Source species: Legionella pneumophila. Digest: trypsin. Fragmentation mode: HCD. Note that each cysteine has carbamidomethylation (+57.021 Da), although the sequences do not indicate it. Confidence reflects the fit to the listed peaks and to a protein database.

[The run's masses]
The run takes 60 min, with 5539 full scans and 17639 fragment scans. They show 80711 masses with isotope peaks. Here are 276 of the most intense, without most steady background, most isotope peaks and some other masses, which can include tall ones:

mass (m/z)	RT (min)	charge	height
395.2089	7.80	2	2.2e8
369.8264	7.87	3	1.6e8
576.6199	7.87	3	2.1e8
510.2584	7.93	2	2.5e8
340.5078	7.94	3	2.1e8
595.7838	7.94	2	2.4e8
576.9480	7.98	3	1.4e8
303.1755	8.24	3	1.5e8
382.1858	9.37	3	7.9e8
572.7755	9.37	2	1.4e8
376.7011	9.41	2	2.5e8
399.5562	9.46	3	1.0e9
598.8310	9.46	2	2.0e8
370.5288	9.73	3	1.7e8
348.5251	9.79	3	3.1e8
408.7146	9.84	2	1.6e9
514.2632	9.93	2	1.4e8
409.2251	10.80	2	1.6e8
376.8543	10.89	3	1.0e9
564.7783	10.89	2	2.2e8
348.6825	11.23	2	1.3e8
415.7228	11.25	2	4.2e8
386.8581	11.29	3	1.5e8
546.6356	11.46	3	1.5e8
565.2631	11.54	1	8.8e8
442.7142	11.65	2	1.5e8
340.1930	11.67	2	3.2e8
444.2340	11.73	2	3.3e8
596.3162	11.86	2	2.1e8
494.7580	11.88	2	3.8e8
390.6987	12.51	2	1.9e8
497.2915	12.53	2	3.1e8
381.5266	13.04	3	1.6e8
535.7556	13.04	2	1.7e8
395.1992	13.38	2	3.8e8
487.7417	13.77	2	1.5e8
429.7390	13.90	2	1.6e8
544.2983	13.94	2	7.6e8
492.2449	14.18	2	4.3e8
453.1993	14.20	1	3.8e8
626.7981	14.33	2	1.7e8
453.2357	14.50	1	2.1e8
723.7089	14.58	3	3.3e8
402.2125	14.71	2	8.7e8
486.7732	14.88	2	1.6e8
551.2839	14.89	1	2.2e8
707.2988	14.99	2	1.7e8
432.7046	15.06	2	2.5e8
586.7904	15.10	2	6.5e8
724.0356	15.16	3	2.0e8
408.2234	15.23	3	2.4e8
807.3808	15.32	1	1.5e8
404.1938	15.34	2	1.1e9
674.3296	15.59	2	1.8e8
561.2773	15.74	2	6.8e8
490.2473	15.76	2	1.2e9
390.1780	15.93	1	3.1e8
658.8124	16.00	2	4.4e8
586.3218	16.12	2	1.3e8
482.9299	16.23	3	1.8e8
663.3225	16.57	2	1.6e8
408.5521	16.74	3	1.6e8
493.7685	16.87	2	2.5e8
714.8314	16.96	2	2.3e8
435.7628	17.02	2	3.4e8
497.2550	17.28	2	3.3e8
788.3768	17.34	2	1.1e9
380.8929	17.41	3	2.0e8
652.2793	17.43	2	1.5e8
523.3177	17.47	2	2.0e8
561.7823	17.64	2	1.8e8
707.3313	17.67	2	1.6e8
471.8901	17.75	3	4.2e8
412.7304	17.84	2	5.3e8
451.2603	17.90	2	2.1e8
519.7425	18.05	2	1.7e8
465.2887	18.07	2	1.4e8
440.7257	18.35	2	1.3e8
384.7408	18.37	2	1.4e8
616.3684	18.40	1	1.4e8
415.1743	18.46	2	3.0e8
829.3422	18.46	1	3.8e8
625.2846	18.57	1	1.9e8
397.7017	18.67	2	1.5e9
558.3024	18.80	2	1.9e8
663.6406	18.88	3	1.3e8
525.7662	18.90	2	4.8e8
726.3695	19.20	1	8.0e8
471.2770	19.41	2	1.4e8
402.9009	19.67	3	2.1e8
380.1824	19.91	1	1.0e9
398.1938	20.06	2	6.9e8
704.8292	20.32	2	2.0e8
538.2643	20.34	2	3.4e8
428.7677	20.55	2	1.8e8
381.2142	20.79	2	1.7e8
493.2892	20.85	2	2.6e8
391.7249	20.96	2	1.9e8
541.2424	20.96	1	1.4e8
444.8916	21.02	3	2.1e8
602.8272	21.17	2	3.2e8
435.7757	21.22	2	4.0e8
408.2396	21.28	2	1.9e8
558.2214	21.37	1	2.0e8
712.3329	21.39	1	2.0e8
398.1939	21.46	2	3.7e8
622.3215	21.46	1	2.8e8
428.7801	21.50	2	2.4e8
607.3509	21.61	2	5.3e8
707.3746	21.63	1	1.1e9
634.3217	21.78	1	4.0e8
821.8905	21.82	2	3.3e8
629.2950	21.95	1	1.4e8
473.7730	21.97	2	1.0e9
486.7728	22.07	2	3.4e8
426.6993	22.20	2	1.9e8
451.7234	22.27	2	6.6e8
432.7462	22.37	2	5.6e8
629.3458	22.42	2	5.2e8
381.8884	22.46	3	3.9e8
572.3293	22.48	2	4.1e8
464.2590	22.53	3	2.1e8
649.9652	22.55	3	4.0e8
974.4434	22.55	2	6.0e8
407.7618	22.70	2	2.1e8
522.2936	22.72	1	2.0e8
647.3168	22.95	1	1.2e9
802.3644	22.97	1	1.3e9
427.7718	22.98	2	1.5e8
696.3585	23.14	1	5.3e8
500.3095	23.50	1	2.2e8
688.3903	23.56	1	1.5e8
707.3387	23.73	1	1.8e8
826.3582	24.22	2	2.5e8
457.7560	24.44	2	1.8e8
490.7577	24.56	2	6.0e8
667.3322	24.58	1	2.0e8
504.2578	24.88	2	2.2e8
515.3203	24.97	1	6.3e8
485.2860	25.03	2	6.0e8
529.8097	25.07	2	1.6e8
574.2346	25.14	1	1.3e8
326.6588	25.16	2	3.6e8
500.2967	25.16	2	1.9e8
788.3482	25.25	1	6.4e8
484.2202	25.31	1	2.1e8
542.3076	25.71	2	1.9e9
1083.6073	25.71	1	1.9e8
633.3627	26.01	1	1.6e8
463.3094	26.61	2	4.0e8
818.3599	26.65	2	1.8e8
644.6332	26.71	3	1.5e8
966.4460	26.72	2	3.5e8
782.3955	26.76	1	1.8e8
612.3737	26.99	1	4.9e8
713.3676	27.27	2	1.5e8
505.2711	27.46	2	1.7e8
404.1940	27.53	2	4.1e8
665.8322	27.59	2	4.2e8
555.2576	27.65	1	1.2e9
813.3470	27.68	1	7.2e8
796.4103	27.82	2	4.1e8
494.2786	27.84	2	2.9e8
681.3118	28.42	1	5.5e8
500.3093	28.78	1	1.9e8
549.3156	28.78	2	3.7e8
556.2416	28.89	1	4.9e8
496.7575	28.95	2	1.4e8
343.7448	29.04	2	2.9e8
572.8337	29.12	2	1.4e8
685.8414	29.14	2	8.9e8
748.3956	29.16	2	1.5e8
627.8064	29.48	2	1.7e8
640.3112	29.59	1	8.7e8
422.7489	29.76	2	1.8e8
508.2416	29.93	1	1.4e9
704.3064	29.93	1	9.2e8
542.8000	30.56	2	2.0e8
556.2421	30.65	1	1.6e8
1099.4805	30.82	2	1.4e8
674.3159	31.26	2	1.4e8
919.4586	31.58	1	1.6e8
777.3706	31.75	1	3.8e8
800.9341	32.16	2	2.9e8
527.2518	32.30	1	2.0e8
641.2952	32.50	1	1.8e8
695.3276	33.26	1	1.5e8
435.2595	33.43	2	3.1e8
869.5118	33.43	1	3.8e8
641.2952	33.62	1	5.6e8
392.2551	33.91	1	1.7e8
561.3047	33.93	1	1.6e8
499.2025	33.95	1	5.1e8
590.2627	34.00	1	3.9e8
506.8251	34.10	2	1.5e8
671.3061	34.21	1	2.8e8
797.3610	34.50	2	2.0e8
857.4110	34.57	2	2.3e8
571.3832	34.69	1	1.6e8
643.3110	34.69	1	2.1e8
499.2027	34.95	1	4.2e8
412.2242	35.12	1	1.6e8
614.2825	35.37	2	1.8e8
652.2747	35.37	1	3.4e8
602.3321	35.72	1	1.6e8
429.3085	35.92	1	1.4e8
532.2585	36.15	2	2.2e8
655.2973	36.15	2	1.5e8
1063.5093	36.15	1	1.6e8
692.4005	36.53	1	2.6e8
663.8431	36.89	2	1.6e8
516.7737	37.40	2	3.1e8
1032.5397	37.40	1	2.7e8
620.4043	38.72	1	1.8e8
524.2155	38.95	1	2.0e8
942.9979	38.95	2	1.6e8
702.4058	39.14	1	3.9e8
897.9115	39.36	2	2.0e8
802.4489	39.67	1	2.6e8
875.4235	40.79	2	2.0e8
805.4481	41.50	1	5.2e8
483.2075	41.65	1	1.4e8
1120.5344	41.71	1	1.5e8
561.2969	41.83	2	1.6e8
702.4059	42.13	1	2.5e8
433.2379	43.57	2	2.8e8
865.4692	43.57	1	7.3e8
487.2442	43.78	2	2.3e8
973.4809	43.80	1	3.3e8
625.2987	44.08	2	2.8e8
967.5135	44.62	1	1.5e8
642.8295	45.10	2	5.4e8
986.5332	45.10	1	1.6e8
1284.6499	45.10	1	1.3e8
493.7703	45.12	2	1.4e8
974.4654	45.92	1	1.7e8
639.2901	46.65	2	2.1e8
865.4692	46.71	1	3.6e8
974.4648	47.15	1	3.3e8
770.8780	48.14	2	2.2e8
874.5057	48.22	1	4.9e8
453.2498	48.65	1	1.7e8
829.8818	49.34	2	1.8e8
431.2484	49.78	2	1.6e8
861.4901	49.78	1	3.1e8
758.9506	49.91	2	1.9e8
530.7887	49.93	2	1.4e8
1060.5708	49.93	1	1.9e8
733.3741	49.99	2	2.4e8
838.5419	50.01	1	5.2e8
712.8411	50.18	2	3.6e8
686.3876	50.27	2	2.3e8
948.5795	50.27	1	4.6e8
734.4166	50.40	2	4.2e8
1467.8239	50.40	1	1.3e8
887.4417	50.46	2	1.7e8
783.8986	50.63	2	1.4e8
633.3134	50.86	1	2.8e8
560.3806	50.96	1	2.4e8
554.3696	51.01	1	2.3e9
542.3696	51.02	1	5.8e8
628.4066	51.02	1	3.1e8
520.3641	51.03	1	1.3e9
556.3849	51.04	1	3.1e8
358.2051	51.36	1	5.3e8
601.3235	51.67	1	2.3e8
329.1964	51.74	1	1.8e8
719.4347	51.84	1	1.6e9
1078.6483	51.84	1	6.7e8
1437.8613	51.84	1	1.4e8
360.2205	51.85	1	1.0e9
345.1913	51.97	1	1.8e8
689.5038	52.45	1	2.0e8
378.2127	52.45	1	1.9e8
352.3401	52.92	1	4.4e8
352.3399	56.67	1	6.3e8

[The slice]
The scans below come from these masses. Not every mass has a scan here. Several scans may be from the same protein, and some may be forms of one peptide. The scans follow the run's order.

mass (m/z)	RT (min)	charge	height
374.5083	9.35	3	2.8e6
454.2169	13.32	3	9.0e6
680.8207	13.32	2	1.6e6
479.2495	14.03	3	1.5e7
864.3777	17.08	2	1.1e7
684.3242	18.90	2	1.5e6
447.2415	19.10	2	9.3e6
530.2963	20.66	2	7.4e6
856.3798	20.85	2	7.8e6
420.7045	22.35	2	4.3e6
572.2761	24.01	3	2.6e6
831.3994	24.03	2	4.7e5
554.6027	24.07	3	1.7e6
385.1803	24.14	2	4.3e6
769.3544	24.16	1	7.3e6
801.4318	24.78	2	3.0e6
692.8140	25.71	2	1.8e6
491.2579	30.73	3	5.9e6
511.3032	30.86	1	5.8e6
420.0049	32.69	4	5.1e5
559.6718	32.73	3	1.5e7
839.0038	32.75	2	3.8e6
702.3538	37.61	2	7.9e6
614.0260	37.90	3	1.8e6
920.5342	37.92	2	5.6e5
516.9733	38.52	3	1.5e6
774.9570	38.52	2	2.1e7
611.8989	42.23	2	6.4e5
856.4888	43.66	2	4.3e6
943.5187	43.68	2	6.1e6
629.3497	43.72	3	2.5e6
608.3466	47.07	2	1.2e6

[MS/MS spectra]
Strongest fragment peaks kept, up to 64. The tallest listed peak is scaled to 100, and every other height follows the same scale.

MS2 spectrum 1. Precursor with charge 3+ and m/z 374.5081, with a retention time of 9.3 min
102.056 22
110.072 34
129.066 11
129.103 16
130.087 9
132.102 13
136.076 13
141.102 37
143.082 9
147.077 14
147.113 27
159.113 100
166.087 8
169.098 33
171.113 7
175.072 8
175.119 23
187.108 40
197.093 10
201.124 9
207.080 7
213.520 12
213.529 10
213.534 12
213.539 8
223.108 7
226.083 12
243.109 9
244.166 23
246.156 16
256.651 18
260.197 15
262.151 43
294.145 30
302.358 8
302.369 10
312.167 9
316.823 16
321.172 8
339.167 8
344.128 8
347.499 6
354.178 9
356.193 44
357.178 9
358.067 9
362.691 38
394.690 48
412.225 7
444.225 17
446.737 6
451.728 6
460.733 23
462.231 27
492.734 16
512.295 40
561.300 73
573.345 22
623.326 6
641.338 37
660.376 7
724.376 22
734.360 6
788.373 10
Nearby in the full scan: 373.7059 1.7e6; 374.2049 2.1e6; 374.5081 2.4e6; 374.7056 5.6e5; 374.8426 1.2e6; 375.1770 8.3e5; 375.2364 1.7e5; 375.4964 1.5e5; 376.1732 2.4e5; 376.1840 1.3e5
ID: M[Oxidation]SVM[Oxidation]EHLSR - secure
Source protein: ABC transporter ATP-binding protein (JBJ86_02285, A0AAN5T0K1)
Fragment matches: 102.06 [immonium E], 110.07 [immonium H], 175.12 [y1], 207.08 [a2], 256.65 [y4++], 262.15 [y2], 312.17 [y5-H2O++], 321.17 [y5++], 362.69 [y6-CH4SO++], 394.69 [y6++], 412.23 [y7-CH4SO++], 444.23 [y7++], 512.30 [y4], 623.33 [y5-H2O], 641.34 [y5], 724.38 [y6-CH4SO], 788.37 [y6]

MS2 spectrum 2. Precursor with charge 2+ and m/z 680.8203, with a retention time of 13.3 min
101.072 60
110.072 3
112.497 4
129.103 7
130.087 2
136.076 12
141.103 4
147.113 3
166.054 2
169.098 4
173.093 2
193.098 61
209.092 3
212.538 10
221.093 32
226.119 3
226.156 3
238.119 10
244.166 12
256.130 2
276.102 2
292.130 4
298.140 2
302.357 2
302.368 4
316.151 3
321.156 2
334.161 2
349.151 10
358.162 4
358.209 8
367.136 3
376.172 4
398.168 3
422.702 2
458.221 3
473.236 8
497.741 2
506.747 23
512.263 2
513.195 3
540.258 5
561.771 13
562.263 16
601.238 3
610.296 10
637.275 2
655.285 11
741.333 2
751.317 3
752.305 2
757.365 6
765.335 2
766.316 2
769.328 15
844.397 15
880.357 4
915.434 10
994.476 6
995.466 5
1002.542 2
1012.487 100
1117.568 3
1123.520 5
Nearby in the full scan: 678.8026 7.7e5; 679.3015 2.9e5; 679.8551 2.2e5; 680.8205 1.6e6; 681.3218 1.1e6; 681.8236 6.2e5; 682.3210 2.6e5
ID: GYQPASFHDNPK - secure
Source protein: Cytochrome c oxidase subunit 2 (lpg2897, Q5ZRI4)
Fragment matches: 101.07 [immonium Q], 110.07 [immonium H], 129.10 [y1-H2O], 130.09 [y1-NH3], 136.08 [immonium Y], 141.10 [int(PA-CO)], 147.11 [y1], 169.10 [int(PA)], 193.10 [a2], 221.09 [b2], 226.12 [int(QP)], 226.16 [y2-H2O], 238.12 [int(PAS-H2O)], 244.17 [y2], 256.13 [int(PAS)], 292.13 [int(YQ)], 321.16 [a3], 349.15 [b3], 358.21 [y3], 367.14 [int(HDN)], 422.70 [y7++], 458.22 [y8++], 473.24 [y4], 497.74 [y9-H2O++], 506.75 [y9++], 540.26 [int(PASFH)], 561.77 [y10-H2O++], 562.26 [y10-NH3++], 610.30 [y5], 655.29 [int(PASFHD)], 757.37 [y6], 844.40 [y7], 915.43 [y8], 994.48 [y9-H2O], 995.47 [y9-NH3], 1012.49 [y9], 1123.52 [y10-NH3]

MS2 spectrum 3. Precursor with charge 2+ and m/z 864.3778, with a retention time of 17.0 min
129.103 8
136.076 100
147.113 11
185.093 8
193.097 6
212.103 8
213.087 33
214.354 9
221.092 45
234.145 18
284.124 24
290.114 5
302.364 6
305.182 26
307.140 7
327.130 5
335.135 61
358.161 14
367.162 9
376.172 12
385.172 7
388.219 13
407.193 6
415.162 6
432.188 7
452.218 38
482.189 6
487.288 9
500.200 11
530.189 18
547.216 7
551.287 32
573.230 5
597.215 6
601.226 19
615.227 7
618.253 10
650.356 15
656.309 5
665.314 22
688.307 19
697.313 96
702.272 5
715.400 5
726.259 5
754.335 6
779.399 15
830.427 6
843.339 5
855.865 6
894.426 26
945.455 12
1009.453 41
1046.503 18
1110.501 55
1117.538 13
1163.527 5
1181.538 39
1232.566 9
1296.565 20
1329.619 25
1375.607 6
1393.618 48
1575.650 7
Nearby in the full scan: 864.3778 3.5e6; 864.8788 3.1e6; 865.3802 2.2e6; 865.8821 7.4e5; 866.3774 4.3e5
ID: YGNPDATDDEVVM[Oxidation]ASK - secure
Source protein: ABC transporter ATP-binding protein (JBJ86_02285, A0AAN5T0K1)
Fragment matches: 129.10 [y1-H2O], 136.08 [immonium Y], 147.11 [y1], 185.09 [int(PD-CO)], 193.10 [a2], 212.10 [int(NP)], 213.09 [int(PD)], 221.09 [b2], 234.15 [y2], 284.12 [int(PDA)], 305.18 [y3], 307.14 [a3], 327.13 [int(NPD)], 335.14 [b3], 385.17 [int(PDAT)], 388.22 [y4-CH4SO], 415.16 [b4-NH3], 432.19 [b4], 452.22 [y4], 487.29 [y5-CH4SO], 500.20 [int(PDATD)], 530.19 [b5-NH3], 547.22 [b5], 551.29 [y5], 601.23 [b6-NH3], 615.23 [int(PDATDD)], 618.25 [b6], 650.36 [y6], 665.31 [y13-CH4SO++], 688.31 [y13-H2O++], 697.31 [y13++], 702.27 [b7-NH3], 715.40 [y7-CH4SO], 754.34 [y14++], 779.40 [y7], 830.43 [y8-CH4SO], 855.87 [precursor-NH3++], 894.43 [y8], 945.46 [y9-CH4SO], 1009.45 [y9], 1046.50 [y10-CH4SO], 1110.50 [y10], 1117.54 [y11-CH4SO], 1163.53 [y11-H2O], 1181.54 [y11], 1232.57 [y12-CH4SO], 1296.57 [y12], 1329.62 [y13-CH4SO], 1375.61 [y13-H2O], 1393.62 [y13]

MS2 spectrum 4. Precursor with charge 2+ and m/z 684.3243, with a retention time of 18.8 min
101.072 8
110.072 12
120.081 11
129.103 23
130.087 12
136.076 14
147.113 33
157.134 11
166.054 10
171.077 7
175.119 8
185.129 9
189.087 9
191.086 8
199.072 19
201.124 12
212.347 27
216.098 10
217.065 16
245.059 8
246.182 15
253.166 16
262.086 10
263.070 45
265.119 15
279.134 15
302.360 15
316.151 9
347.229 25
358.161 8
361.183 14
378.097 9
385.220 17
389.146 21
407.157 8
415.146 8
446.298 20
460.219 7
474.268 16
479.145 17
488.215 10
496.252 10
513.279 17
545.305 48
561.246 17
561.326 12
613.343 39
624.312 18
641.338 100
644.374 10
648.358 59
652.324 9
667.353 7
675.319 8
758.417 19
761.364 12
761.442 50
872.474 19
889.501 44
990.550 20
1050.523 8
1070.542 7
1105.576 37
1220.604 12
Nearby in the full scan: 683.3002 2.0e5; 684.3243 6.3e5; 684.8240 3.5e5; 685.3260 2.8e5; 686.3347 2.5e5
ID: M[Oxidation]DDTQLSDVTVK - secure
Source protein: Cytochrome c oxidase subunit 2 (lpg2897, Q5ZRI4)
Fragment matches: 101.07 [immonium Q], 129.10 [y1-H2O], 130.09 [y1-NH3], 147.11 [y1], 199.07 [b2-CH4SO], 245.06 [b2-H2O], 246.18 [y2], 263.07 [b2], 316.15 [int(LSD)], 347.23 [y3], 378.10 [b3], 415.15 [b4-CH4SO], 446.30 [y4], 479.15 [b4], 561.33 [y5], 648.36 [y6], 652.32 [precursor-CH4SO++], 675.32 [precursor-H2O++], 761.44 [y7], 872.47 [y8-NH3], 889.50 [y8], 990.55 [y9], 1105.58 [y10], 1220.60 [y11]

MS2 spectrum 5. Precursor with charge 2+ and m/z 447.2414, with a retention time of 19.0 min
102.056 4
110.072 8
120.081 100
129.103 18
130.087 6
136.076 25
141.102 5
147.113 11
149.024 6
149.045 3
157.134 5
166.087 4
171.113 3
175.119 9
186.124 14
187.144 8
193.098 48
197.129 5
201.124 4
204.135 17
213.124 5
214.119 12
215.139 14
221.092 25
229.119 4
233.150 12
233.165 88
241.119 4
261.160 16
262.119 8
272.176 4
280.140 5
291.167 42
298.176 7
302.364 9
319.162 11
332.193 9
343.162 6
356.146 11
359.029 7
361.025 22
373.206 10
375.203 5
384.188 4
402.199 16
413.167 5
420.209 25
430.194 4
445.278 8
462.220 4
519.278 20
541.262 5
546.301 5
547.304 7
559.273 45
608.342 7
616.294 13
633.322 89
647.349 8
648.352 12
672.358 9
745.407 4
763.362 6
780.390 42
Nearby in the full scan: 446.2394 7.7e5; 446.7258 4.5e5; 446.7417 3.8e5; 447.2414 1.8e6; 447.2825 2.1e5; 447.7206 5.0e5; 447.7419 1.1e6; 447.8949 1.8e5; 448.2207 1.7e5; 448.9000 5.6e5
ID: LFNVESGK - secure
Source protein: ABC transporter ATP-binding protein (JBJ86_02285, A0AAN5T0K1)
Fragment matches: 102.06 [immonium E], 120.08 [immonium F], 129.10 [y1-H2O], 130.09 [y1-NH3], 147.11 [y1], 186.12 [y2-H2O], 201.12 [int(VE-CO)], 204.14 [y2], 214.12 [int(NV)], 229.12 [int(VE)], 233.17 [a2], 261.16 [b2], 262.12 [int(FN)], 291.17 [y3], 343.16 [int(NVE)], 375.20 [b3], 402.20 [y4-H2O], 420.21 [y4], 430.19 [int(NVES)], 519.28 [y5], 616.29 [y6-NH3], 633.32 [y6], 763.36 [y7-NH3], 780.39 [y7]

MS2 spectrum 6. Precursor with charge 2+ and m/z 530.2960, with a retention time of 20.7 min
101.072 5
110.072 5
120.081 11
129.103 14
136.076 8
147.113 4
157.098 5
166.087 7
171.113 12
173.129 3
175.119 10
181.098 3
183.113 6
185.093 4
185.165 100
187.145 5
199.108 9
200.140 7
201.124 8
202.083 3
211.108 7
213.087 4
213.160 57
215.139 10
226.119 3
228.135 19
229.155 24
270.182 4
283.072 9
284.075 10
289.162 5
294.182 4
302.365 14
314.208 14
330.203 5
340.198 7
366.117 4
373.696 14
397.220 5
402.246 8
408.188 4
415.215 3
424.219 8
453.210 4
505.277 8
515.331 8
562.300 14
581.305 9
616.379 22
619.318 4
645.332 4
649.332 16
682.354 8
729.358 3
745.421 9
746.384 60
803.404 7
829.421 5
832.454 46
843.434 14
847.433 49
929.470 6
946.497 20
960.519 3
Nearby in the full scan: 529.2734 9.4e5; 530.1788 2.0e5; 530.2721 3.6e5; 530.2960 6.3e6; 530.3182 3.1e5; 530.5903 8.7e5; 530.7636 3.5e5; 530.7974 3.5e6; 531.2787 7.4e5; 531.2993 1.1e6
ID: unassigned

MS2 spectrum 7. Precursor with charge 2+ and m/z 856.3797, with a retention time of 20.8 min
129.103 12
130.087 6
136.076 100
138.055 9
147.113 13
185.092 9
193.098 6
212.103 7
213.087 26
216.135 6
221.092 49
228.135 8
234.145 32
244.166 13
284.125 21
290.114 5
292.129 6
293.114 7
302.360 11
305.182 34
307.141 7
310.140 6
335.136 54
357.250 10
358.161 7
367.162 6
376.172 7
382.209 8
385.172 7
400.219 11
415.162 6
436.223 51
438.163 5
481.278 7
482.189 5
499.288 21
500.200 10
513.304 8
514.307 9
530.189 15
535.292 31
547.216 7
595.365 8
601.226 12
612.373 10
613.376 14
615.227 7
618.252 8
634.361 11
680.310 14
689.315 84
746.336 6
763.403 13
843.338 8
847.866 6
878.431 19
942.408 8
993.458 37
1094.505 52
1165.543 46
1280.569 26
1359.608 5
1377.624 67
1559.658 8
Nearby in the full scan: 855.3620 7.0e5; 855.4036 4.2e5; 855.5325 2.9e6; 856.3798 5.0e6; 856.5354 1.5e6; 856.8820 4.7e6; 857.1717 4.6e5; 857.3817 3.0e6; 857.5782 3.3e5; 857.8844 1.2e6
Relative to scan 3, the neutral mass is about 16.00 Da lighter. Recurring here: scan 3's b2, b3, b5, b6, y1, y2 and y3. Shifted by that mass: that scan's y4 to 436.22, y5 to 535.29, y6 to 634.36, y7 to 763.40, y8 to 878.43.
ID: YGNPDATDDEVVMASK - secure
Source protein: ABC transporter ATP-binding protein (JBJ86_02285, A0AAN5T0K1)
Fragment matches: 129.10 [y1-H2O], 130.09 [y1-NH3], 136.08 [immonium Y], 147.11 [y1], 185.09 [int(PD-CO)], 193.10 [a2], 212.10 [int(NP)], 213.09 [int(PD)], 216.14 [y2-H2O], 221.09 [b2], 234.15 [y2], 284.13 [int(PDA)], 305.18 [y3], 307.14 [a3], 335.14 [b3], 385.17 [int(PDAT)], 415.16 [b4-NH3], 436.22 [y4], 500.20 [int(PDATD)], 530.19 [b5-NH3], 535.29 [y5], 547.22 [b5], 601.23 [b6-NH3], 615.23 [int(PDATDD)], 618.25 [b6], 634.36 [y6], 680.31 [y13-H2O++], 689.32 [y13++], 746.34 [y14++], 763.40 [y7], 847.87 [precursor-NH3++], 878.43 [y8], 993.46 [y9], 1094.51 [y10], 1165.54 [y11], 1280.57 [y12], 1359.61 [y13-H2O], 1377.62 [y13]

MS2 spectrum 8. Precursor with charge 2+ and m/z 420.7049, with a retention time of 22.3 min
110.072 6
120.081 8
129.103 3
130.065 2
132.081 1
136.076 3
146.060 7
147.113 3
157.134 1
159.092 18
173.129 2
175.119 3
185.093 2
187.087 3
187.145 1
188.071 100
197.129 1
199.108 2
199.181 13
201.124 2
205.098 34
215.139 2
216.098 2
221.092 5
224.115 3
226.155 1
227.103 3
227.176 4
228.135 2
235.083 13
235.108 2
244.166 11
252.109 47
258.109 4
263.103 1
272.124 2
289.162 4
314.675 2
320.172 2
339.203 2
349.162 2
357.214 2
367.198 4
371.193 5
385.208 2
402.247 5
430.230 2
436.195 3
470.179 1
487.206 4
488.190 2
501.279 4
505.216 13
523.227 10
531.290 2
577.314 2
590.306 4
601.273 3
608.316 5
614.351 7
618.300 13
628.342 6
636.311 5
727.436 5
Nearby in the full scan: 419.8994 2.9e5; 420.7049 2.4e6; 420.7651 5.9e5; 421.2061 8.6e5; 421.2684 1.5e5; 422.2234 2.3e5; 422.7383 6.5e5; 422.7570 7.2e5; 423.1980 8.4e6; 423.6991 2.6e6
ID: not identified

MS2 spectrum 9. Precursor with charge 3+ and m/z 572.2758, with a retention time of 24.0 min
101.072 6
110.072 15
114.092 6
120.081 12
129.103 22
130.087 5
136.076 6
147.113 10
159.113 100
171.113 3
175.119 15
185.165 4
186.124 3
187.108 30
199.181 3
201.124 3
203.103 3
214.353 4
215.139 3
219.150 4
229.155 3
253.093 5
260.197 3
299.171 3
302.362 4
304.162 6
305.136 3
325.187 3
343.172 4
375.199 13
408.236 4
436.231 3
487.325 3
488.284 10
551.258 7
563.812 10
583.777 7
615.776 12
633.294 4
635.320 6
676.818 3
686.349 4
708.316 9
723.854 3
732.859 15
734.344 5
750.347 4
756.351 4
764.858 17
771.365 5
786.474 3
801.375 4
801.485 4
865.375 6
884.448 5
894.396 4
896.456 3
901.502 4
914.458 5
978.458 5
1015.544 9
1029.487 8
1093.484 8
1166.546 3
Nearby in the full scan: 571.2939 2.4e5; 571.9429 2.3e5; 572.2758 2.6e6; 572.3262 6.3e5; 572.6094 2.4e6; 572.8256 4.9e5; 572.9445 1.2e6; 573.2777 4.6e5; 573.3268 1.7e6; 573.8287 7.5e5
ID: SVLGQHDLDDM[Oxidation]LAER - secure
Source protein: Slipin family protein (JBJ86_03455, A0AAN5PFE0)
Fragment matches: 101.07 [immonium Q], 110.07 [immonium H], 159.11 [a2], 171.11 [int(LG)], 175.12 [y1], 187.11 [b2], 253.09 [int(HD)], 299.17 [int(LGQ)], 304.16 [y2], 375.20 [y3], 436.23 [int(LGQH)], 488.28 [y4], 583.78 [y10-CH4SO++], 615.78 [y10++], 635.32 [y5], 686.35 [y6-CH4SO], 708.32 [y12++], 732.86 [y13-CH4SO++], 750.35 [y6], 756.35 [y13-NH3++], 764.86 [y13++], 801.38 [y7-CH4SO], 865.38 [y7], 914.46 [y8-CH4SO], 978.46 [y8], 1029.49 [y9-CH4SO], 1093.48 [y9], 1166.55 [y10-CH4SO]

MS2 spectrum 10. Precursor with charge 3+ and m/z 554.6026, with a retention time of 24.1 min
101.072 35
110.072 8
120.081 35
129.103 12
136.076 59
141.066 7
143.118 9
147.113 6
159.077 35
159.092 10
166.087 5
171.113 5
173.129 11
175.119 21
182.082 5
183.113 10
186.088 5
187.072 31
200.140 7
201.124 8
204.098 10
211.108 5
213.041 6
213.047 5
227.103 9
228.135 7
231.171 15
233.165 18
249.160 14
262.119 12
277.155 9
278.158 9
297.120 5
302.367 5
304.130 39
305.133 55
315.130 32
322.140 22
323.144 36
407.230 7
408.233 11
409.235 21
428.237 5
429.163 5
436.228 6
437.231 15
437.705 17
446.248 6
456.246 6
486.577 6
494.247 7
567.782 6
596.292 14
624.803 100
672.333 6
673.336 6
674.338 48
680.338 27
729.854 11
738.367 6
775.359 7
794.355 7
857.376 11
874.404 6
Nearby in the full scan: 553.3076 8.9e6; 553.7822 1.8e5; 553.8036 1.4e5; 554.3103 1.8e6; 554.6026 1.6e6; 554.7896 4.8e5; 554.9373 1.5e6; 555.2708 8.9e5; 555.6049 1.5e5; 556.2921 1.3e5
ID: DAQVGGFLPESDRDR - secure
Source protein: ABC transporter ATP-binding protein (JBJ86_02285, A0AAN5T0K1)
Fragment matches: 101.07 [immonium Q], 120.08 [immonium F], 159.08 [a2], 175.12 [y1], 187.07 [b2], 262.12 [int(GGF)], 297.12 [b3-H2O], 315.13 [b3], 428.24 [y3-H2O], 429.16 [int(PESD)], 437.71 [y7++], 446.25 [y3], 494.25 [y8++], 567.78 [y9++], 596.29 [y10++], 624.80 [y11++], 674.34 [y12++], 729.85 [y13-NH3++], 738.37 [y13++], 857.38 [y7-NH3], 874.40 [y7]

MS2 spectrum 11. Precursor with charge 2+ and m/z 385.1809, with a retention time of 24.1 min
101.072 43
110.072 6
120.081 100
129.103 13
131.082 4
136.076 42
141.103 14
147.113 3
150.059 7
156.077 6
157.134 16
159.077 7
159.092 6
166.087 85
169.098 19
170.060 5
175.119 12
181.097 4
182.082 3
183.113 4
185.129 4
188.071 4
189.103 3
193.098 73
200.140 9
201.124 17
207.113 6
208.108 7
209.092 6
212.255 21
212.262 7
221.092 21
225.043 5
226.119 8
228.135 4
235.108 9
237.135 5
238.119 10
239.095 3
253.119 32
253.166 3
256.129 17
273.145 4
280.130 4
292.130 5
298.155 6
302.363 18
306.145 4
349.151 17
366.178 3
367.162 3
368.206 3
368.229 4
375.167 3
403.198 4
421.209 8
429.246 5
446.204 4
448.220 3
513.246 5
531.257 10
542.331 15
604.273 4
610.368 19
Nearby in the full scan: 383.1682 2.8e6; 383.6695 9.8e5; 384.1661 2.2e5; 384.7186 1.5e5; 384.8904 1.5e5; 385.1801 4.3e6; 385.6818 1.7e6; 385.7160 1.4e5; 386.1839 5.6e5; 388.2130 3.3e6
Compared with scan 2, the neutral mass is about 591.28 Da lighter. Shared peaks include that scan's b2 and b3. Shifted by that mass: that scan's y6 to 166.09 (y1 here), y7 to 253.12 (y2 here), y9 to 421.21 (y4 here).
ID: GYQPASF - probable
Source protein: Cytochrome c oxidase subunit 2 (lpg2897, Q5ZRI4)
Fragment matches: 101.07 [immonium Q], 120.08 [immonium F], 131.08 [int(AS-CO)], 136.08 [immonium Y], 141.10 [int(PA-CO)], 159.08 [int(AS)], 166.09 [y1], 169.10 [int(PA)], 193.10 [a2], 221.09 [b2], 226.12 [int(QP)], 235.11 [y2-H2O], 238.12 [int(PAS-H2O)], 253.12 [y2], 256.13 [int(PAS)], 292.13 [int(YQ)], 306.15 [y3-H2O], 349.15 [b3], 403.20 [y4-H2O], 421.21 [y4], 446.20 [b4], 531.26 [y5-H2O], 604.27 [b6]

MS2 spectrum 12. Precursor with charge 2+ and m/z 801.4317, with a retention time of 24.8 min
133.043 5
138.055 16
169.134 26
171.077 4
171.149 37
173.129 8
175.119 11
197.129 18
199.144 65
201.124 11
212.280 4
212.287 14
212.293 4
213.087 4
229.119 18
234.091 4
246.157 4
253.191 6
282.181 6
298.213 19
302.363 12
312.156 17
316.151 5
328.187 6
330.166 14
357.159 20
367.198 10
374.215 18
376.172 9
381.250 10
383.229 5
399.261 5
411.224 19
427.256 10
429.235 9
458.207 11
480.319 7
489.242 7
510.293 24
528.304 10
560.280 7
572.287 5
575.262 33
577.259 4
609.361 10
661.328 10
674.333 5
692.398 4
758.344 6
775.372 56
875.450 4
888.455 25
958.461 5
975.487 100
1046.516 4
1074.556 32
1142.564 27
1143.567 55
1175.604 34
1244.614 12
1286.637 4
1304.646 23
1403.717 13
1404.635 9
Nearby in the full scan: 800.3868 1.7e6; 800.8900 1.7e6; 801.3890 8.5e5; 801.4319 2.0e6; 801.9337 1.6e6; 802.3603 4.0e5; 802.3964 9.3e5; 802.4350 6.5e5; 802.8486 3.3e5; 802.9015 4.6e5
ID: VVVETVSINTADQAR - secure
Source protein: Lpg2628 family Dot/Icm T4SS effector (JBJ86_00625, A0AAN5SZQ9)
Fragment matches: 171.15 [a2], 173.13 [int(TV-CO)], 175.12 [y1], 199.14 [b2], 201.12 [int(TV)], 229.12 [int(VE)], 246.16 [y2], 298.21 [b3], 312.16 [int(VET-H2O)], 328.19 [int(VVE)], 330.17 [int(VET)], 374.22 [y3], 399.26 [a4], 427.26 [b4], 429.24 [int(VVET)], 489.24 [y4], 510.29 [b5-H2O], 528.30 [b5], 560.28 [y5], 609.36 [b6-H2O], 661.33 [y6], 758.34 [y7-NH3], 775.37 [y7], 888.46 [y8], 958.46 [y9-NH3], 975.49 [y9], 1074.56 [y10], 1175.60 [y11], 1286.64 [y12-H2O], 1304.65 [y12], 1403.72 [y13]

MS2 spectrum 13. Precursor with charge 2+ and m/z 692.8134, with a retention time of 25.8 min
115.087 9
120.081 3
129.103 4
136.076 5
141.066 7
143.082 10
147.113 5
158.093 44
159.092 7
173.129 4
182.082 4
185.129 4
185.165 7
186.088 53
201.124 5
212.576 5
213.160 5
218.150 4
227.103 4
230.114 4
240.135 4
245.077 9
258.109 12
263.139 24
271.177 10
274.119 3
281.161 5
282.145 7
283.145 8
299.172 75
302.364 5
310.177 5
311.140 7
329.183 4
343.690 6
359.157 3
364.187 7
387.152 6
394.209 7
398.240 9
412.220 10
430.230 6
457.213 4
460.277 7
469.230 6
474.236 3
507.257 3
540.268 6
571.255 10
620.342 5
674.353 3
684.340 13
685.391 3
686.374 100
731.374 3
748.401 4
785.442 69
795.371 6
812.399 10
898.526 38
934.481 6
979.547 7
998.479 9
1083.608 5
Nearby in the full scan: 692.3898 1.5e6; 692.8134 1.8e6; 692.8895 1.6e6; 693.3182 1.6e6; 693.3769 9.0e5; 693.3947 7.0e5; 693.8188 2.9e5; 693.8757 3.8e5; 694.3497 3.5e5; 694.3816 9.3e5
ID: AADEWQLNM[Oxidation]YK - secure
Source protein: Cytochrome c oxidase subunit 2 (lpg2897, Q5ZRI4)
Fragment matches: 115.09 [a2], 129.10 [y1-H2O], 136.08 [immonium Y], 143.08 [b2], 147.11 [y1], 159.09 [immonium W], 230.11 [a3], 258.11 [b3], 310.18 [y2], 359.16 [a4], 387.15 [b4], 457.21 [y3], 507.26 [y4-CH4SO], 571.26 [y4], 620.34 [y5-CH4SO], 684.34 [y5], 748.40 [y6-CH4SO], 795.37 [y6-NH3], 812.40 [y6], 934.48 [y7-CH4SO], 998.48 [y7]

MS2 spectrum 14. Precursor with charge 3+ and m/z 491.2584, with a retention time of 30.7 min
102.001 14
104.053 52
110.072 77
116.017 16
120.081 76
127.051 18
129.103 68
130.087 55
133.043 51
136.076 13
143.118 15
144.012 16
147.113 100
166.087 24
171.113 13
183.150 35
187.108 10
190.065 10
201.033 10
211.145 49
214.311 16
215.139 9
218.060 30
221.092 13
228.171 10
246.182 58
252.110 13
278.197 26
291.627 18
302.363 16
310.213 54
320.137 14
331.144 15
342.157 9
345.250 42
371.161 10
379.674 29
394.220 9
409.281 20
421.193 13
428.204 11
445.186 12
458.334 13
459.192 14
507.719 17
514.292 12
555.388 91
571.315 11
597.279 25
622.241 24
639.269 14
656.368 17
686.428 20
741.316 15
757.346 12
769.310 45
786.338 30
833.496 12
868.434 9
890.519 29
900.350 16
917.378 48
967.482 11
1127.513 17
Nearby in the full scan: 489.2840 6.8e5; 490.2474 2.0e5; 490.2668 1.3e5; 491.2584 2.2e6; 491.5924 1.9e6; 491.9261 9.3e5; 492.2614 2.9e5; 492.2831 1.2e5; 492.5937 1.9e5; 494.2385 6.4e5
ID: CGINHGFMPIVVK - secure
Source protein: Cytochrome c oxidase subunit 2 (lpg2897, Q5ZRI4)
Fragment matches: 104.05 [immonium M], 110.07 [immonium H], 120.08 [immonium F], 129.10 [y1-H2O], 130.09 [y1-NH3], 133.04 [a1], 143.12 [int(GI-CO)], 147.11 [y1], 171.11 [int(GI)], 183.15 [int(PI-CO)], 190.07 [a2], 211.15 [int(PI)], 218.06 [b2], 228.17 [y2-H2O], 246.18 [y2], 252.11 [int(NH)], 278.20 [y5++], 291.63 [b5++], 310.21 [int(PIV)], 320.14 [b6++], 331.14 [b3], 342.16 [int(HGF)], 345.25 [y3], 409.28 [int(PIVV)], 445.19 [b4], 458.33 [y4], 459.19 [b8++], 507.72 [b9++], 514.29 [y9++], 555.39 [y5], 571.32 [y10++], 622.24 [b6-NH3], 639.27 [b6], 656.37 [y12++], 686.43 [y6], 769.31 [b7-NH3], 786.34 [b7], 833.50 [y7], 890.52 [y8], 900.35 [b8-NH3], 917.38 [b8], 1127.51 [b10]

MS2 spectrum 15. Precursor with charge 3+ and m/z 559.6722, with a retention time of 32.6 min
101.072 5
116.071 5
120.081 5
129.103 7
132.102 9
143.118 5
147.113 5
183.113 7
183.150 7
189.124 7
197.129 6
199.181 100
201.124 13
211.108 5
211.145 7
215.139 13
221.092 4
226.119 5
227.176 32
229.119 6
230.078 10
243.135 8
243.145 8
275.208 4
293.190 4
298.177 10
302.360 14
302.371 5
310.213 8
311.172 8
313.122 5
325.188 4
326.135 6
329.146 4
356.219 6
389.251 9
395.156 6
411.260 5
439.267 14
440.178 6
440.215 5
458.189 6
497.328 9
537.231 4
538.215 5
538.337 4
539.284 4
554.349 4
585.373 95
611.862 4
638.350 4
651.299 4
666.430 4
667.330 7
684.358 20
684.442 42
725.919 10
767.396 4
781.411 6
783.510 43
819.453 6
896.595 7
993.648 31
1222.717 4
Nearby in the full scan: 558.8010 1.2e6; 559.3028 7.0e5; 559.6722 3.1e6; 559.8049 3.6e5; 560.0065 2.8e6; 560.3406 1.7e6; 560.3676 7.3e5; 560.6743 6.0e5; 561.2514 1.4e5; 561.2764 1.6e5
ID: LLEVDNPLVVPVNKK - secure
Source protein: Cytochrome c oxidase subunit 2 (lpg2897, Q5ZRI4)
Fragment matches: 129.10 [y1-H2O], 147.11 [y1], 183.15 [int(PL-CO)], 197.13 [int(VP)], 199.18 [a2], 201.12 [int(EV-CO)], 211.11 [int(EV-H2O)], 211.15 [int(PL)], 215.14 [int(LE-CO)], 227.18 [b2], 229.12 [int(EV)], 230.08 [int(DN)], 243.14 [int(LE)], 243.15 [int(NK)], 275.21 [y2], 293.19 [y5++], 310.21 [int(PLV)], 311.17 [int(PVN)], 325.19 [int(NPL)], 329.15 [int(VDN)], 356.22 [b3], 389.25 [y3], 439.27 [int(PVNK)], 440.22 [int(DNPL)], 458.19 [int(EVDN)], 497.33 [y9++], 554.35 [y10++], 585.37 [y5], 611.86 [y11++], 667.33 [b6-NH3], 684.36 [b6], 684.44 [y6], 725.92 [y13++], 781.41 [b7], 783.51 [y7], 896.60 [y8], 993.65 [y9], 1222.72 [y11]

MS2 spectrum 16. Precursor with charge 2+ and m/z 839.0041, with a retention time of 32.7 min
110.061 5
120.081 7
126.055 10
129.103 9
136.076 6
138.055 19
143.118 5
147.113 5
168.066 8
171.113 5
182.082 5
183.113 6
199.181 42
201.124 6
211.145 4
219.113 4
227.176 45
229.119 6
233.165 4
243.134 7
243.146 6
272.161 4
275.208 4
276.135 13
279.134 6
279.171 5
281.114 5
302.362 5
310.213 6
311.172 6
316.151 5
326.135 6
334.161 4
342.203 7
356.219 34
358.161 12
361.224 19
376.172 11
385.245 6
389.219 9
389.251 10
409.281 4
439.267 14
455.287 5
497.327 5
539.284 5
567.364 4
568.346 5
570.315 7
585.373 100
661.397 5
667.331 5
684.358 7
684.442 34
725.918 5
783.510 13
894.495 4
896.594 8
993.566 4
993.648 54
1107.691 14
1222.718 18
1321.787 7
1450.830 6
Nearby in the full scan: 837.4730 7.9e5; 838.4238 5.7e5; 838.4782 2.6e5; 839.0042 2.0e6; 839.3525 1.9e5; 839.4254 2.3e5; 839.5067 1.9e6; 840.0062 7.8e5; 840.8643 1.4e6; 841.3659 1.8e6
The same neutral mass as scan 15, in a different charge state and at about the same time. The peaks in common include that scan's y5, y6, y7, y8, y9, y9++, y11 and y13++.
ID: LLEVDNPLVVPVNKK - secure
Source protein: Cytochrome c oxidase subunit 2 (lpg2897, Q5ZRI4)
Fragment matches: 129.10 [y1-H2O], 147.11 [y1], 199.18 [a2], 201.12 [int(EV-CO)], 211.15 [int(PL)], 227.18 [b2], 229.12 [int(EV)], 243.13 [int(LE)], 243.15 [int(NK)], 275.21 [y2], 310.21 [int(PLV)], 311.17 [int(PVN)], 342.20 [int(LEV)], 356.22 [b3], 389.25 [y3], 409.28 [int(PLVV)], 439.27 [int(PVNK)], 455.29 [b4], 497.33 [y9++], 568.35 [y5-NH3], 570.32 [b5], 585.37 [y5], 661.40 [y12++], 667.33 [b6-NH3], 684.36 [b6], 684.44 [y6], 725.92 [y13++], 783.51 [y7], 894.50 [b8], 896.59 [y8], 993.57 [b9], 993.65 [y9], 1107.69 [y10], 1222.72 [y11], 1321.79 [y12], 1450.83 [y13]

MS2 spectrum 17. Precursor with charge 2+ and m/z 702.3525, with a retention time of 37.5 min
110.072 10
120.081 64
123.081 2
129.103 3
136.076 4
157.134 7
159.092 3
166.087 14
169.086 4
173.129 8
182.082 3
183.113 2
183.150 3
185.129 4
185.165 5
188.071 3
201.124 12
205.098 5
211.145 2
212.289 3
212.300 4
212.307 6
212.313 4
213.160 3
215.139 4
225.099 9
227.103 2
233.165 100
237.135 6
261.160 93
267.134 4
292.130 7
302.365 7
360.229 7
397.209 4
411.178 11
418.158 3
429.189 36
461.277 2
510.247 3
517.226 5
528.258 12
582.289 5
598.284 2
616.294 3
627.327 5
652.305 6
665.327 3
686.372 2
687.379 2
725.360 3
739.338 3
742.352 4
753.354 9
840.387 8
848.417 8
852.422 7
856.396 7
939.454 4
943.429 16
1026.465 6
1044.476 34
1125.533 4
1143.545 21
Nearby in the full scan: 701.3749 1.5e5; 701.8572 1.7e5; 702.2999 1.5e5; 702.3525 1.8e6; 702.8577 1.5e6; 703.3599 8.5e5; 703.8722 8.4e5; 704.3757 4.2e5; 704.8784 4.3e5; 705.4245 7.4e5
ID: FLVTSNDVVHSW - secure
Source protein: Cytochrome c oxidase subunit 2 (lpg2897, Q5ZRI4)
Fragment matches: 110.07 [immonium H], 120.08 [immonium F], 159.09 [immonium W], 173.13 [int(VT-CO)], 183.11 [int(VT-H2O)], 185.17 [int(LV-CO)], 201.12 [int(VT)], 205.10 [y1], 213.16 [int(LV)], 225.10 [int(HS)], 233.17 [a2], 237.14 [int(VH)], 261.16 [b2], 292.13 [y2], 360.23 [b3], 411.18 [y3-H2O], 418.16 [int(TSND)], 429.19 [y3], 461.28 [b4], 510.25 [y4-H2O], 528.26 [y4], 627.33 [y5], 742.35 [y6], 856.40 [y7], 943.43 [y8], 1026.47 [y9-H2O], 1044.48 [y9], 1125.53 [y10-H2O], 1143.55 [y10]

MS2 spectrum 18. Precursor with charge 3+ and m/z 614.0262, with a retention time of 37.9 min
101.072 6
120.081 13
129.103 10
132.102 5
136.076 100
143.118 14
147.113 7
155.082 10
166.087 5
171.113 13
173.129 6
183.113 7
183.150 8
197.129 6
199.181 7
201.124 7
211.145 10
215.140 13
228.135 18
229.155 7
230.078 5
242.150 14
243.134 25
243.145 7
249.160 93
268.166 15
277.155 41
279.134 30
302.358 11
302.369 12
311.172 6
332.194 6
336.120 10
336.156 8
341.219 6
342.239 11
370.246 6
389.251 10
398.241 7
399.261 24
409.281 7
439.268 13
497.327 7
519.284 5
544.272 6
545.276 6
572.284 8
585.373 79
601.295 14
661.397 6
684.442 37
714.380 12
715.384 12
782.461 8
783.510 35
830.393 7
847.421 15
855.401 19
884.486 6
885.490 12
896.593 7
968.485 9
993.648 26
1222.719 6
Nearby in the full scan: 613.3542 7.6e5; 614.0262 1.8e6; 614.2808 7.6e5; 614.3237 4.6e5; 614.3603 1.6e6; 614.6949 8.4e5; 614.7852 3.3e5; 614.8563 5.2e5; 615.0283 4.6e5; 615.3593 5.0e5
Compared with scan 15, the neutral mass is about 163.06 Da heavier. The peaks in common include scan 15's y3, y5, y6, y7, y8, y9, y9++ and y11. Shifted by that mass: scan 15's b3 to 519.28 (b4 here), b6 to 847.42 (b7 here).
ID: YLLEVDNPLVVPVNKK - secure
Source protein: Cytochrome c oxidase subunit 2 (lpg2897, Q5ZRI4)
Fragment matches: 129.10 [y1-H2O], 136.08 [immonium Y], 147.11 [y1], 183.15 [int(PL-CO)], 197.13 [int(VP)], 211.15 [int(PL)], 215.14 [int(LE-CO)], 230.08 [int(DN)], 243.13 [int(LE)], 243.15 [int(NK)], 249.16 [a2], 277.16 [b2], 311.17 [int(PVN)], 389.25 [y3], 409.28 [int(PLVV)], 439.27 [int(PVNK)], 497.33 [y9++], 519.28 [b4], 585.37 [y5], 661.40 [y12++], 684.44 [y6], 782.46 [y14++], 783.51 [y7], 830.39 [b7-NH3], 847.42 [b7], 896.59 [y8], 993.65 [y9], 1222.72 [y11]

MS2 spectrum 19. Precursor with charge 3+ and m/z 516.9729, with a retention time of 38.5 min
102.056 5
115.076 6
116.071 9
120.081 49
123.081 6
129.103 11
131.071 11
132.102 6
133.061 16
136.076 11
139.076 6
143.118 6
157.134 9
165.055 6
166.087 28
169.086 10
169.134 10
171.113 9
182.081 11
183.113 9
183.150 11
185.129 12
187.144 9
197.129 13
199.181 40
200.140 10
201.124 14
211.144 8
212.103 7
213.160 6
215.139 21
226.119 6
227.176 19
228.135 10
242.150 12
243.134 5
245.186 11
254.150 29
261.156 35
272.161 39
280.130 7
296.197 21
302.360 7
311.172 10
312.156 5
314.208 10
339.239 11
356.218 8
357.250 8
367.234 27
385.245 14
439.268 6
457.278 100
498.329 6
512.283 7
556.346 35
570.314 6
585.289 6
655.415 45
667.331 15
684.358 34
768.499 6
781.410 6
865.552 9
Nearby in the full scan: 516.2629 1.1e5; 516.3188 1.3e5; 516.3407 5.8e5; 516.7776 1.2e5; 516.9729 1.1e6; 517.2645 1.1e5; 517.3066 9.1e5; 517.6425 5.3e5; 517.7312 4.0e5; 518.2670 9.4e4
Relative to scan 16, the neutral mass is about 128.10 Da lighter. The peaks in common include that scan's b2, b3, b5 and b6. Moved by the same mass: that scan's y3 to 261.16 (y2 here), y5 to 457.28 (y4 here), y6 to 556.35 (y5 here), y7 to 655.42 (y6 here), y8 to 768.50 (y7 here).
ID: LLEVDNPLVVPVNK - secure
Source protein: Cytochrome c oxidase subunit 2 (lpg2897, Q5ZRI4)
Fragment matches: 102.06 [immonium E], 129.10 [y1-H2O], 199.18 [a2], 227.18 [b2], 261.16 [y2], 296.20 [int(VVP)], 311.17 [int(PVN)], 356.22 [b3], 439.27 [y4-H2O], 457.28 [y4], 556.35 [y5], 570.31 [b5], 655.42 [y6], 667.33 [b6-NH3], 684.36 [b6], 768.50 [y7], 781.41 [b7], 865.55 [y8]

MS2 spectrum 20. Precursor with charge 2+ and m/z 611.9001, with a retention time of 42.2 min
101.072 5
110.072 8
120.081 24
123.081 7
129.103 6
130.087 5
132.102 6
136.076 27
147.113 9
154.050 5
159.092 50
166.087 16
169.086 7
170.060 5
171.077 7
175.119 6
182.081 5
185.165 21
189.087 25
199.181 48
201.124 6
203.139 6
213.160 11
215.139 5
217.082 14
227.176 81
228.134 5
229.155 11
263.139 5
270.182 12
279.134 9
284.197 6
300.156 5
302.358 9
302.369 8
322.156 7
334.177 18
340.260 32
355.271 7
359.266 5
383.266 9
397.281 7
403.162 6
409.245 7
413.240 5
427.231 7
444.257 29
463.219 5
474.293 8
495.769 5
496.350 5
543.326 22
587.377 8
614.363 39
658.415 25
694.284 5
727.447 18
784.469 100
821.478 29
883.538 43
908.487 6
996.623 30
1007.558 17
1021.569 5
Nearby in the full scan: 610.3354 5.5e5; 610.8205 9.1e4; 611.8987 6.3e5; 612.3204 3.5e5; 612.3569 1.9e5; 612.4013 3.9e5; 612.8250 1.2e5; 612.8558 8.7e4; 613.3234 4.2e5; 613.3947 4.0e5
ID: LILVGLAVPATR - secure
Source protein: Cytochrome c oxidase subunit 2 (lpg2897, Q5ZRI4)
Fragment matches: 175.12 [y1], 185.17 [int(LV-CO)], 199.18 [a2], 213.16 [int(LV)], 227.18 [b2], 270.18 [int(LVG)], 284.20 [int(LAV)], 340.26 [b3], 383.27 [int(ILVG)], 427.23 [y4-NH3], 444.26 [y4], 496.35 [b5], 543.33 [y5], 614.36 [y6], 727.45 [y7], 784.47 [y8], 883.54 [y9], 996.62 [y10]

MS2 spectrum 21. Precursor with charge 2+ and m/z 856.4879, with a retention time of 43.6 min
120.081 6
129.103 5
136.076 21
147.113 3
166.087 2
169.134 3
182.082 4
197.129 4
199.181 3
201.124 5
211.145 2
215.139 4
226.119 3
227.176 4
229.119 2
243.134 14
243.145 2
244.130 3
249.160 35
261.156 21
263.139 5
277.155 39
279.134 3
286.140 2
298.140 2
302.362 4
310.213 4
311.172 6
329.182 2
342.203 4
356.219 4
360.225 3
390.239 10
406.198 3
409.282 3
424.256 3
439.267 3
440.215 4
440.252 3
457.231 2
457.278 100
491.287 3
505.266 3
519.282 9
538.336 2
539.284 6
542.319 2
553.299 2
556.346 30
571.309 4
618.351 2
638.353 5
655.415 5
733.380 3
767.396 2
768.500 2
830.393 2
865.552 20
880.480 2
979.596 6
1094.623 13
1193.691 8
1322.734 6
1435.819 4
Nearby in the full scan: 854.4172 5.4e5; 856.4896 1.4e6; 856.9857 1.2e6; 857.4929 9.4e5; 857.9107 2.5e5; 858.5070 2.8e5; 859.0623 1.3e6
Relative to scan 18, the neutral mass is about 128.10 Da lighter. Recurring here: scan 18's b2, b4 and y1. Shifted by that mass: scan 18's y3 to 261.16 (y2 here), y5 to 457.28 (y4 here), y6 to 556.35 (y5 here), y7 to 655.42 (y6 here), y8 to 768.50 (y7 here).
ID: YLLEVDNPLVVPVNK - secure
Source protein: Cytochrome c oxidase subunit 2 (lpg2897, Q5ZRI4)
Fragment matches: 129.10 [y1-H2O], 136.08 [immonium Y], 147.11 [y1], 169.13 [int(VP-CO)], 197.13 [int(VP)], 199.18 [int(LL-CO)], 201.12 [int(EV-CO)], 211.15 [int(PL)], 215.14 [int(LE-CO)], 227.18 [int(LL)], 229.12 [int(EV)], 243.13 [int(LE)], 243.15 [y2-H2O], 244.13 [y2-NH3], 249.16 [a2], 261.16 [y2], 277.16 [b2], 310.21 [int(PLV)], 311.17 [int(PVN)], 342.20 [int(LEV)], 356.22 [int(LLE)], 360.23 [y3], 390.24 [b3], 409.28 [int(PLVV)], 424.26 [int(NPLV)], 439.27 [y4-H2O], 440.22 [int(DNPL)], 440.25 [y4-NH3], 457.23 [int(LEVD)], 457.28 [y4], 491.29 [a4], 519.28 [b4], 556.35 [y5], 618.35 [b5], 655.42 [y6], 733.38 [b6], 768.50 [y7], 830.39 [b7-NH3], 865.55 [y8], 979.60 [y9], 1094.62 [y10], 1193.69 [y11], 1322.73 [y12], 1435.82 [y13]

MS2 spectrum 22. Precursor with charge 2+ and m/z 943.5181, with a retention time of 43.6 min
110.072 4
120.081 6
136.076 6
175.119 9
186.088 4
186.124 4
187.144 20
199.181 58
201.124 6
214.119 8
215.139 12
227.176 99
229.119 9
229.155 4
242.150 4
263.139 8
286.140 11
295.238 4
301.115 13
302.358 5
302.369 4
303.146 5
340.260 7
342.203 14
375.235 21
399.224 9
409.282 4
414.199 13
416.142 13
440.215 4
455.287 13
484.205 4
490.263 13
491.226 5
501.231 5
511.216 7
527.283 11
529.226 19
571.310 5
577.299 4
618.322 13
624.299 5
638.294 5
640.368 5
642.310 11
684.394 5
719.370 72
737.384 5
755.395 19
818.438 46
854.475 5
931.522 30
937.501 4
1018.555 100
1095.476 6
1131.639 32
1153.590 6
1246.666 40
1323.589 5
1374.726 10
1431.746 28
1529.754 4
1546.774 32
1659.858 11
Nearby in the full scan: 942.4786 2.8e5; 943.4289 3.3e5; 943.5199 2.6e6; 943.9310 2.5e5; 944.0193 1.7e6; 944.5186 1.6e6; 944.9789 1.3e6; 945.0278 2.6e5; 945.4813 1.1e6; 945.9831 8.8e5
ID: ILIDGQDISLVTQDSLR - secure
Source protein: ABC transporter ATP-binding protein (JBJ86_02285, A0AAN5T0K1)
Fragment matches: 175.12 [y1], 186.09 [int(GQ)], 199.18 [a2], 201.12 [int(IS)], 227.18 [b2], 229.12 [int(ID)], 286.14 [int(IDG)], 301.12 [int(DGQ)], 340.26 [b3], 342.20 [int(LID)], 375.24 [y3], 399.22 [int(LIDG)], 414.20 [int(IDGQ)], 416.14 [int(DGQD)], 455.29 [b4], 490.26 [y4], 618.32 [y5], 640.37 [b6], 719.37 [y6], 737.38 [b7-H2O], 755.40 [b7], 818.44 [y7], 931.52 [y8], 937.50 [b9-H2O], 1018.56 [y9], 1131.64 [y10], 1246.67 [y11], 1374.73 [y12], 1431.75 [y13], 1529.75 [y14-NH3], 1546.77 [y14], 1659.86 [y15]

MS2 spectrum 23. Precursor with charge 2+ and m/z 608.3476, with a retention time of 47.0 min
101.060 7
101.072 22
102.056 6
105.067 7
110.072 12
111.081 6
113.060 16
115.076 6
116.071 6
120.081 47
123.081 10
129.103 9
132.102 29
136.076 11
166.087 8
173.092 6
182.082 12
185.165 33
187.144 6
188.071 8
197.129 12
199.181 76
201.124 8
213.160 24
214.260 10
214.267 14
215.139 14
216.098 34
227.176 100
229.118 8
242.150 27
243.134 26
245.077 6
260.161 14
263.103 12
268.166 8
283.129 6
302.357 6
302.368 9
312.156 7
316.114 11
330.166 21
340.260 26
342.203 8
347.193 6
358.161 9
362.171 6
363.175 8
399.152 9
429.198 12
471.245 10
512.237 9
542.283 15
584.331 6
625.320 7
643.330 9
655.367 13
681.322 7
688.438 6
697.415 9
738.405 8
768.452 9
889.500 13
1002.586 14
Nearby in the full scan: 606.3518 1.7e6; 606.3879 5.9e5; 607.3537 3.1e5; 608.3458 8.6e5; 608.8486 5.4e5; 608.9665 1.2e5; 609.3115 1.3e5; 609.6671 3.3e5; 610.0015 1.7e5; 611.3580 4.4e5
ID: ILILDEATSQL - secure
Source protein: ABC transporter ATP-binding protein (JBJ86_02285, A0AAN5T0K1)
Fragment matches: 101.07 [immonium Q], 102.06 [immonium E], 132.10 [y1], 199.18 [a2], 227.18 [b2], 242.15 [y2-H2O], 243.13 [y2-NH3], 260.16 [y2], 316.11 [int(DEA)], 330.17 [y3-NH3], 340.26 [b3], 342.20 [int(ILD)], 347.19 [y3], 358.16 [int(LDE)], 429.20 [int(LDEA)], 471.25 [int(ILDE)], 697.42 [b6], 768.45 [b7]

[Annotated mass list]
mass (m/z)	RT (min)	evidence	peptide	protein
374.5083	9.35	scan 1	M[Oxidation]SVM[Oxidation]EHLSR	ABC transporter ATP-binding protein (A0AAN5T0K1)
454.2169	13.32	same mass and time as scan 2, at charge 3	GYQPASFHDNPK	Cytochrome c oxidase subunit 2 (Q5ZRI4)
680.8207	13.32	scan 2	GYQPASFHDNPK	Cytochrome c oxidase subunit 2 (Q5ZRI4)
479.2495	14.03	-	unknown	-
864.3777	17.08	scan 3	YGNPDATDDEVVM[Oxidation]ASK	ABC transporter ATP-binding protein (A0AAN5T0K1)
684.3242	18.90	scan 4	M[Oxidation]DDTQLSDVTVK	Cytochrome c oxidase subunit 2 (Q5ZRI4)
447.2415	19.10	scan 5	LFNVESGK	ABC transporter ATP-binding protein (A0AAN5T0K1)
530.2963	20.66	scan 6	unknown	-
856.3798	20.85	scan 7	YGNPDATDDEVVMASK	ABC transporter ATP-binding protein (A0AAN5T0K1)
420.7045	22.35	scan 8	unknown	-
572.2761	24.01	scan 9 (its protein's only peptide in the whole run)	SVLGQHDLDDM[Oxidation]LAER	Slipin family protein (A0AAN5PFE0) (rests on one peptide)
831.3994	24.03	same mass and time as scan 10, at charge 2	DAQVGGFLPESDRDR	ABC transporter ATP-binding protein (A0AAN5T0K1)
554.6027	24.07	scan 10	DAQVGGFLPESDRDR	ABC transporter ATP-binding protein (A0AAN5T0K1)
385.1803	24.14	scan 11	GYQPASF	Cytochrome c oxidase subunit 2 (Q5ZRI4)
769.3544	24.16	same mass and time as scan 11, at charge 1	GYQPASF	Cytochrome c oxidase subunit 2 (Q5ZRI4)
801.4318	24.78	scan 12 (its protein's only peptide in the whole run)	VVVETVSINTADQAR	Lpg2628 family Dot/Icm T4SS effector (A0AAN5SZQ9) (rests on one peptide)
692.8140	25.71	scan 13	AADEWQLNM[Oxidation]YK	Cytochrome c oxidase subunit 2 (Q5ZRI4)
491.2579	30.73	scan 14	CGINHGFMPIVVK	Cytochrome c oxidase subunit 2 (Q5ZRI4)
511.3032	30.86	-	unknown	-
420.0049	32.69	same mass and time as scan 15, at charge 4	LLEVDNPLVVPVNKK	Cytochrome c oxidase subunit 2 (Q5ZRI4)
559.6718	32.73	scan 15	LLEVDNPLVVPVNKK	Cytochrome c oxidase subunit 2 (Q5ZRI4)
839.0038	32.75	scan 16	LLEVDNPLVVPVNKK	Cytochrome c oxidase subunit 2 (Q5ZRI4)
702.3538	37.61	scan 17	FLVTSNDVVHSW	Cytochrome c oxidase subunit 2 (Q5ZRI4)
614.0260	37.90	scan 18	YLLEVDNPLVVPVNKK	Cytochrome c oxidase subunit 2 (Q5ZRI4)
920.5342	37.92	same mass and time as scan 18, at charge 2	YLLEVDNPLVVPVNKK	Cytochrome c oxidase subunit 2 (Q5ZRI4)
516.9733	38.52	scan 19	LLEVDNPLVVPVNK	Cytochrome c oxidase subunit 2 (Q5ZRI4)
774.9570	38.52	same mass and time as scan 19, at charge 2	LLEVDNPLVVPVNK	Cytochrome c oxidase subunit 2 (Q5ZRI4)
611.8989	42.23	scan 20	LILVGLAVPATR	Cytochrome c oxidase subunit 2 (Q5ZRI4)
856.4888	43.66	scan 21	YLLEVDNPLVVPVNK	Cytochrome c oxidase subunit 2 (Q5ZRI4)
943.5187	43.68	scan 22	ILIDGQDISLVTQDSLR	ABC transporter ATP-binding protein (A0AAN5T0K1)
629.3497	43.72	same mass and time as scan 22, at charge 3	ILIDGQDISLVTQDSLR	ABC transporter ATP-binding protein (A0AAN5T0K1)
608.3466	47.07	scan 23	ILILDEATSQL	ABC transporter ATP-binding protein (A0AAN5T0K1)

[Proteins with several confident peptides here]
- Scans 1, 3, 5, 7, 10, 22 and 23: 6 peptides of ABC transporter ATP-binding protein (JBJ86_02285, A0AAN5T0K1). These scans cover residues 114-122, 405-429, 452-467, 513-523 and 589-603 of its 608 residues.
- Scans 2, 4, 11, 13, 14, 15, 16, 17, 18, 19, 20 and 21: 11 peptides of Cytochrome c oxidase subunit 2 (lpg2897, Q5ZRI4). These scans cover residues 26-36, 79-90, 101-112, 117-128, 168-183, 186-197 and 234-246 of its 401 residues.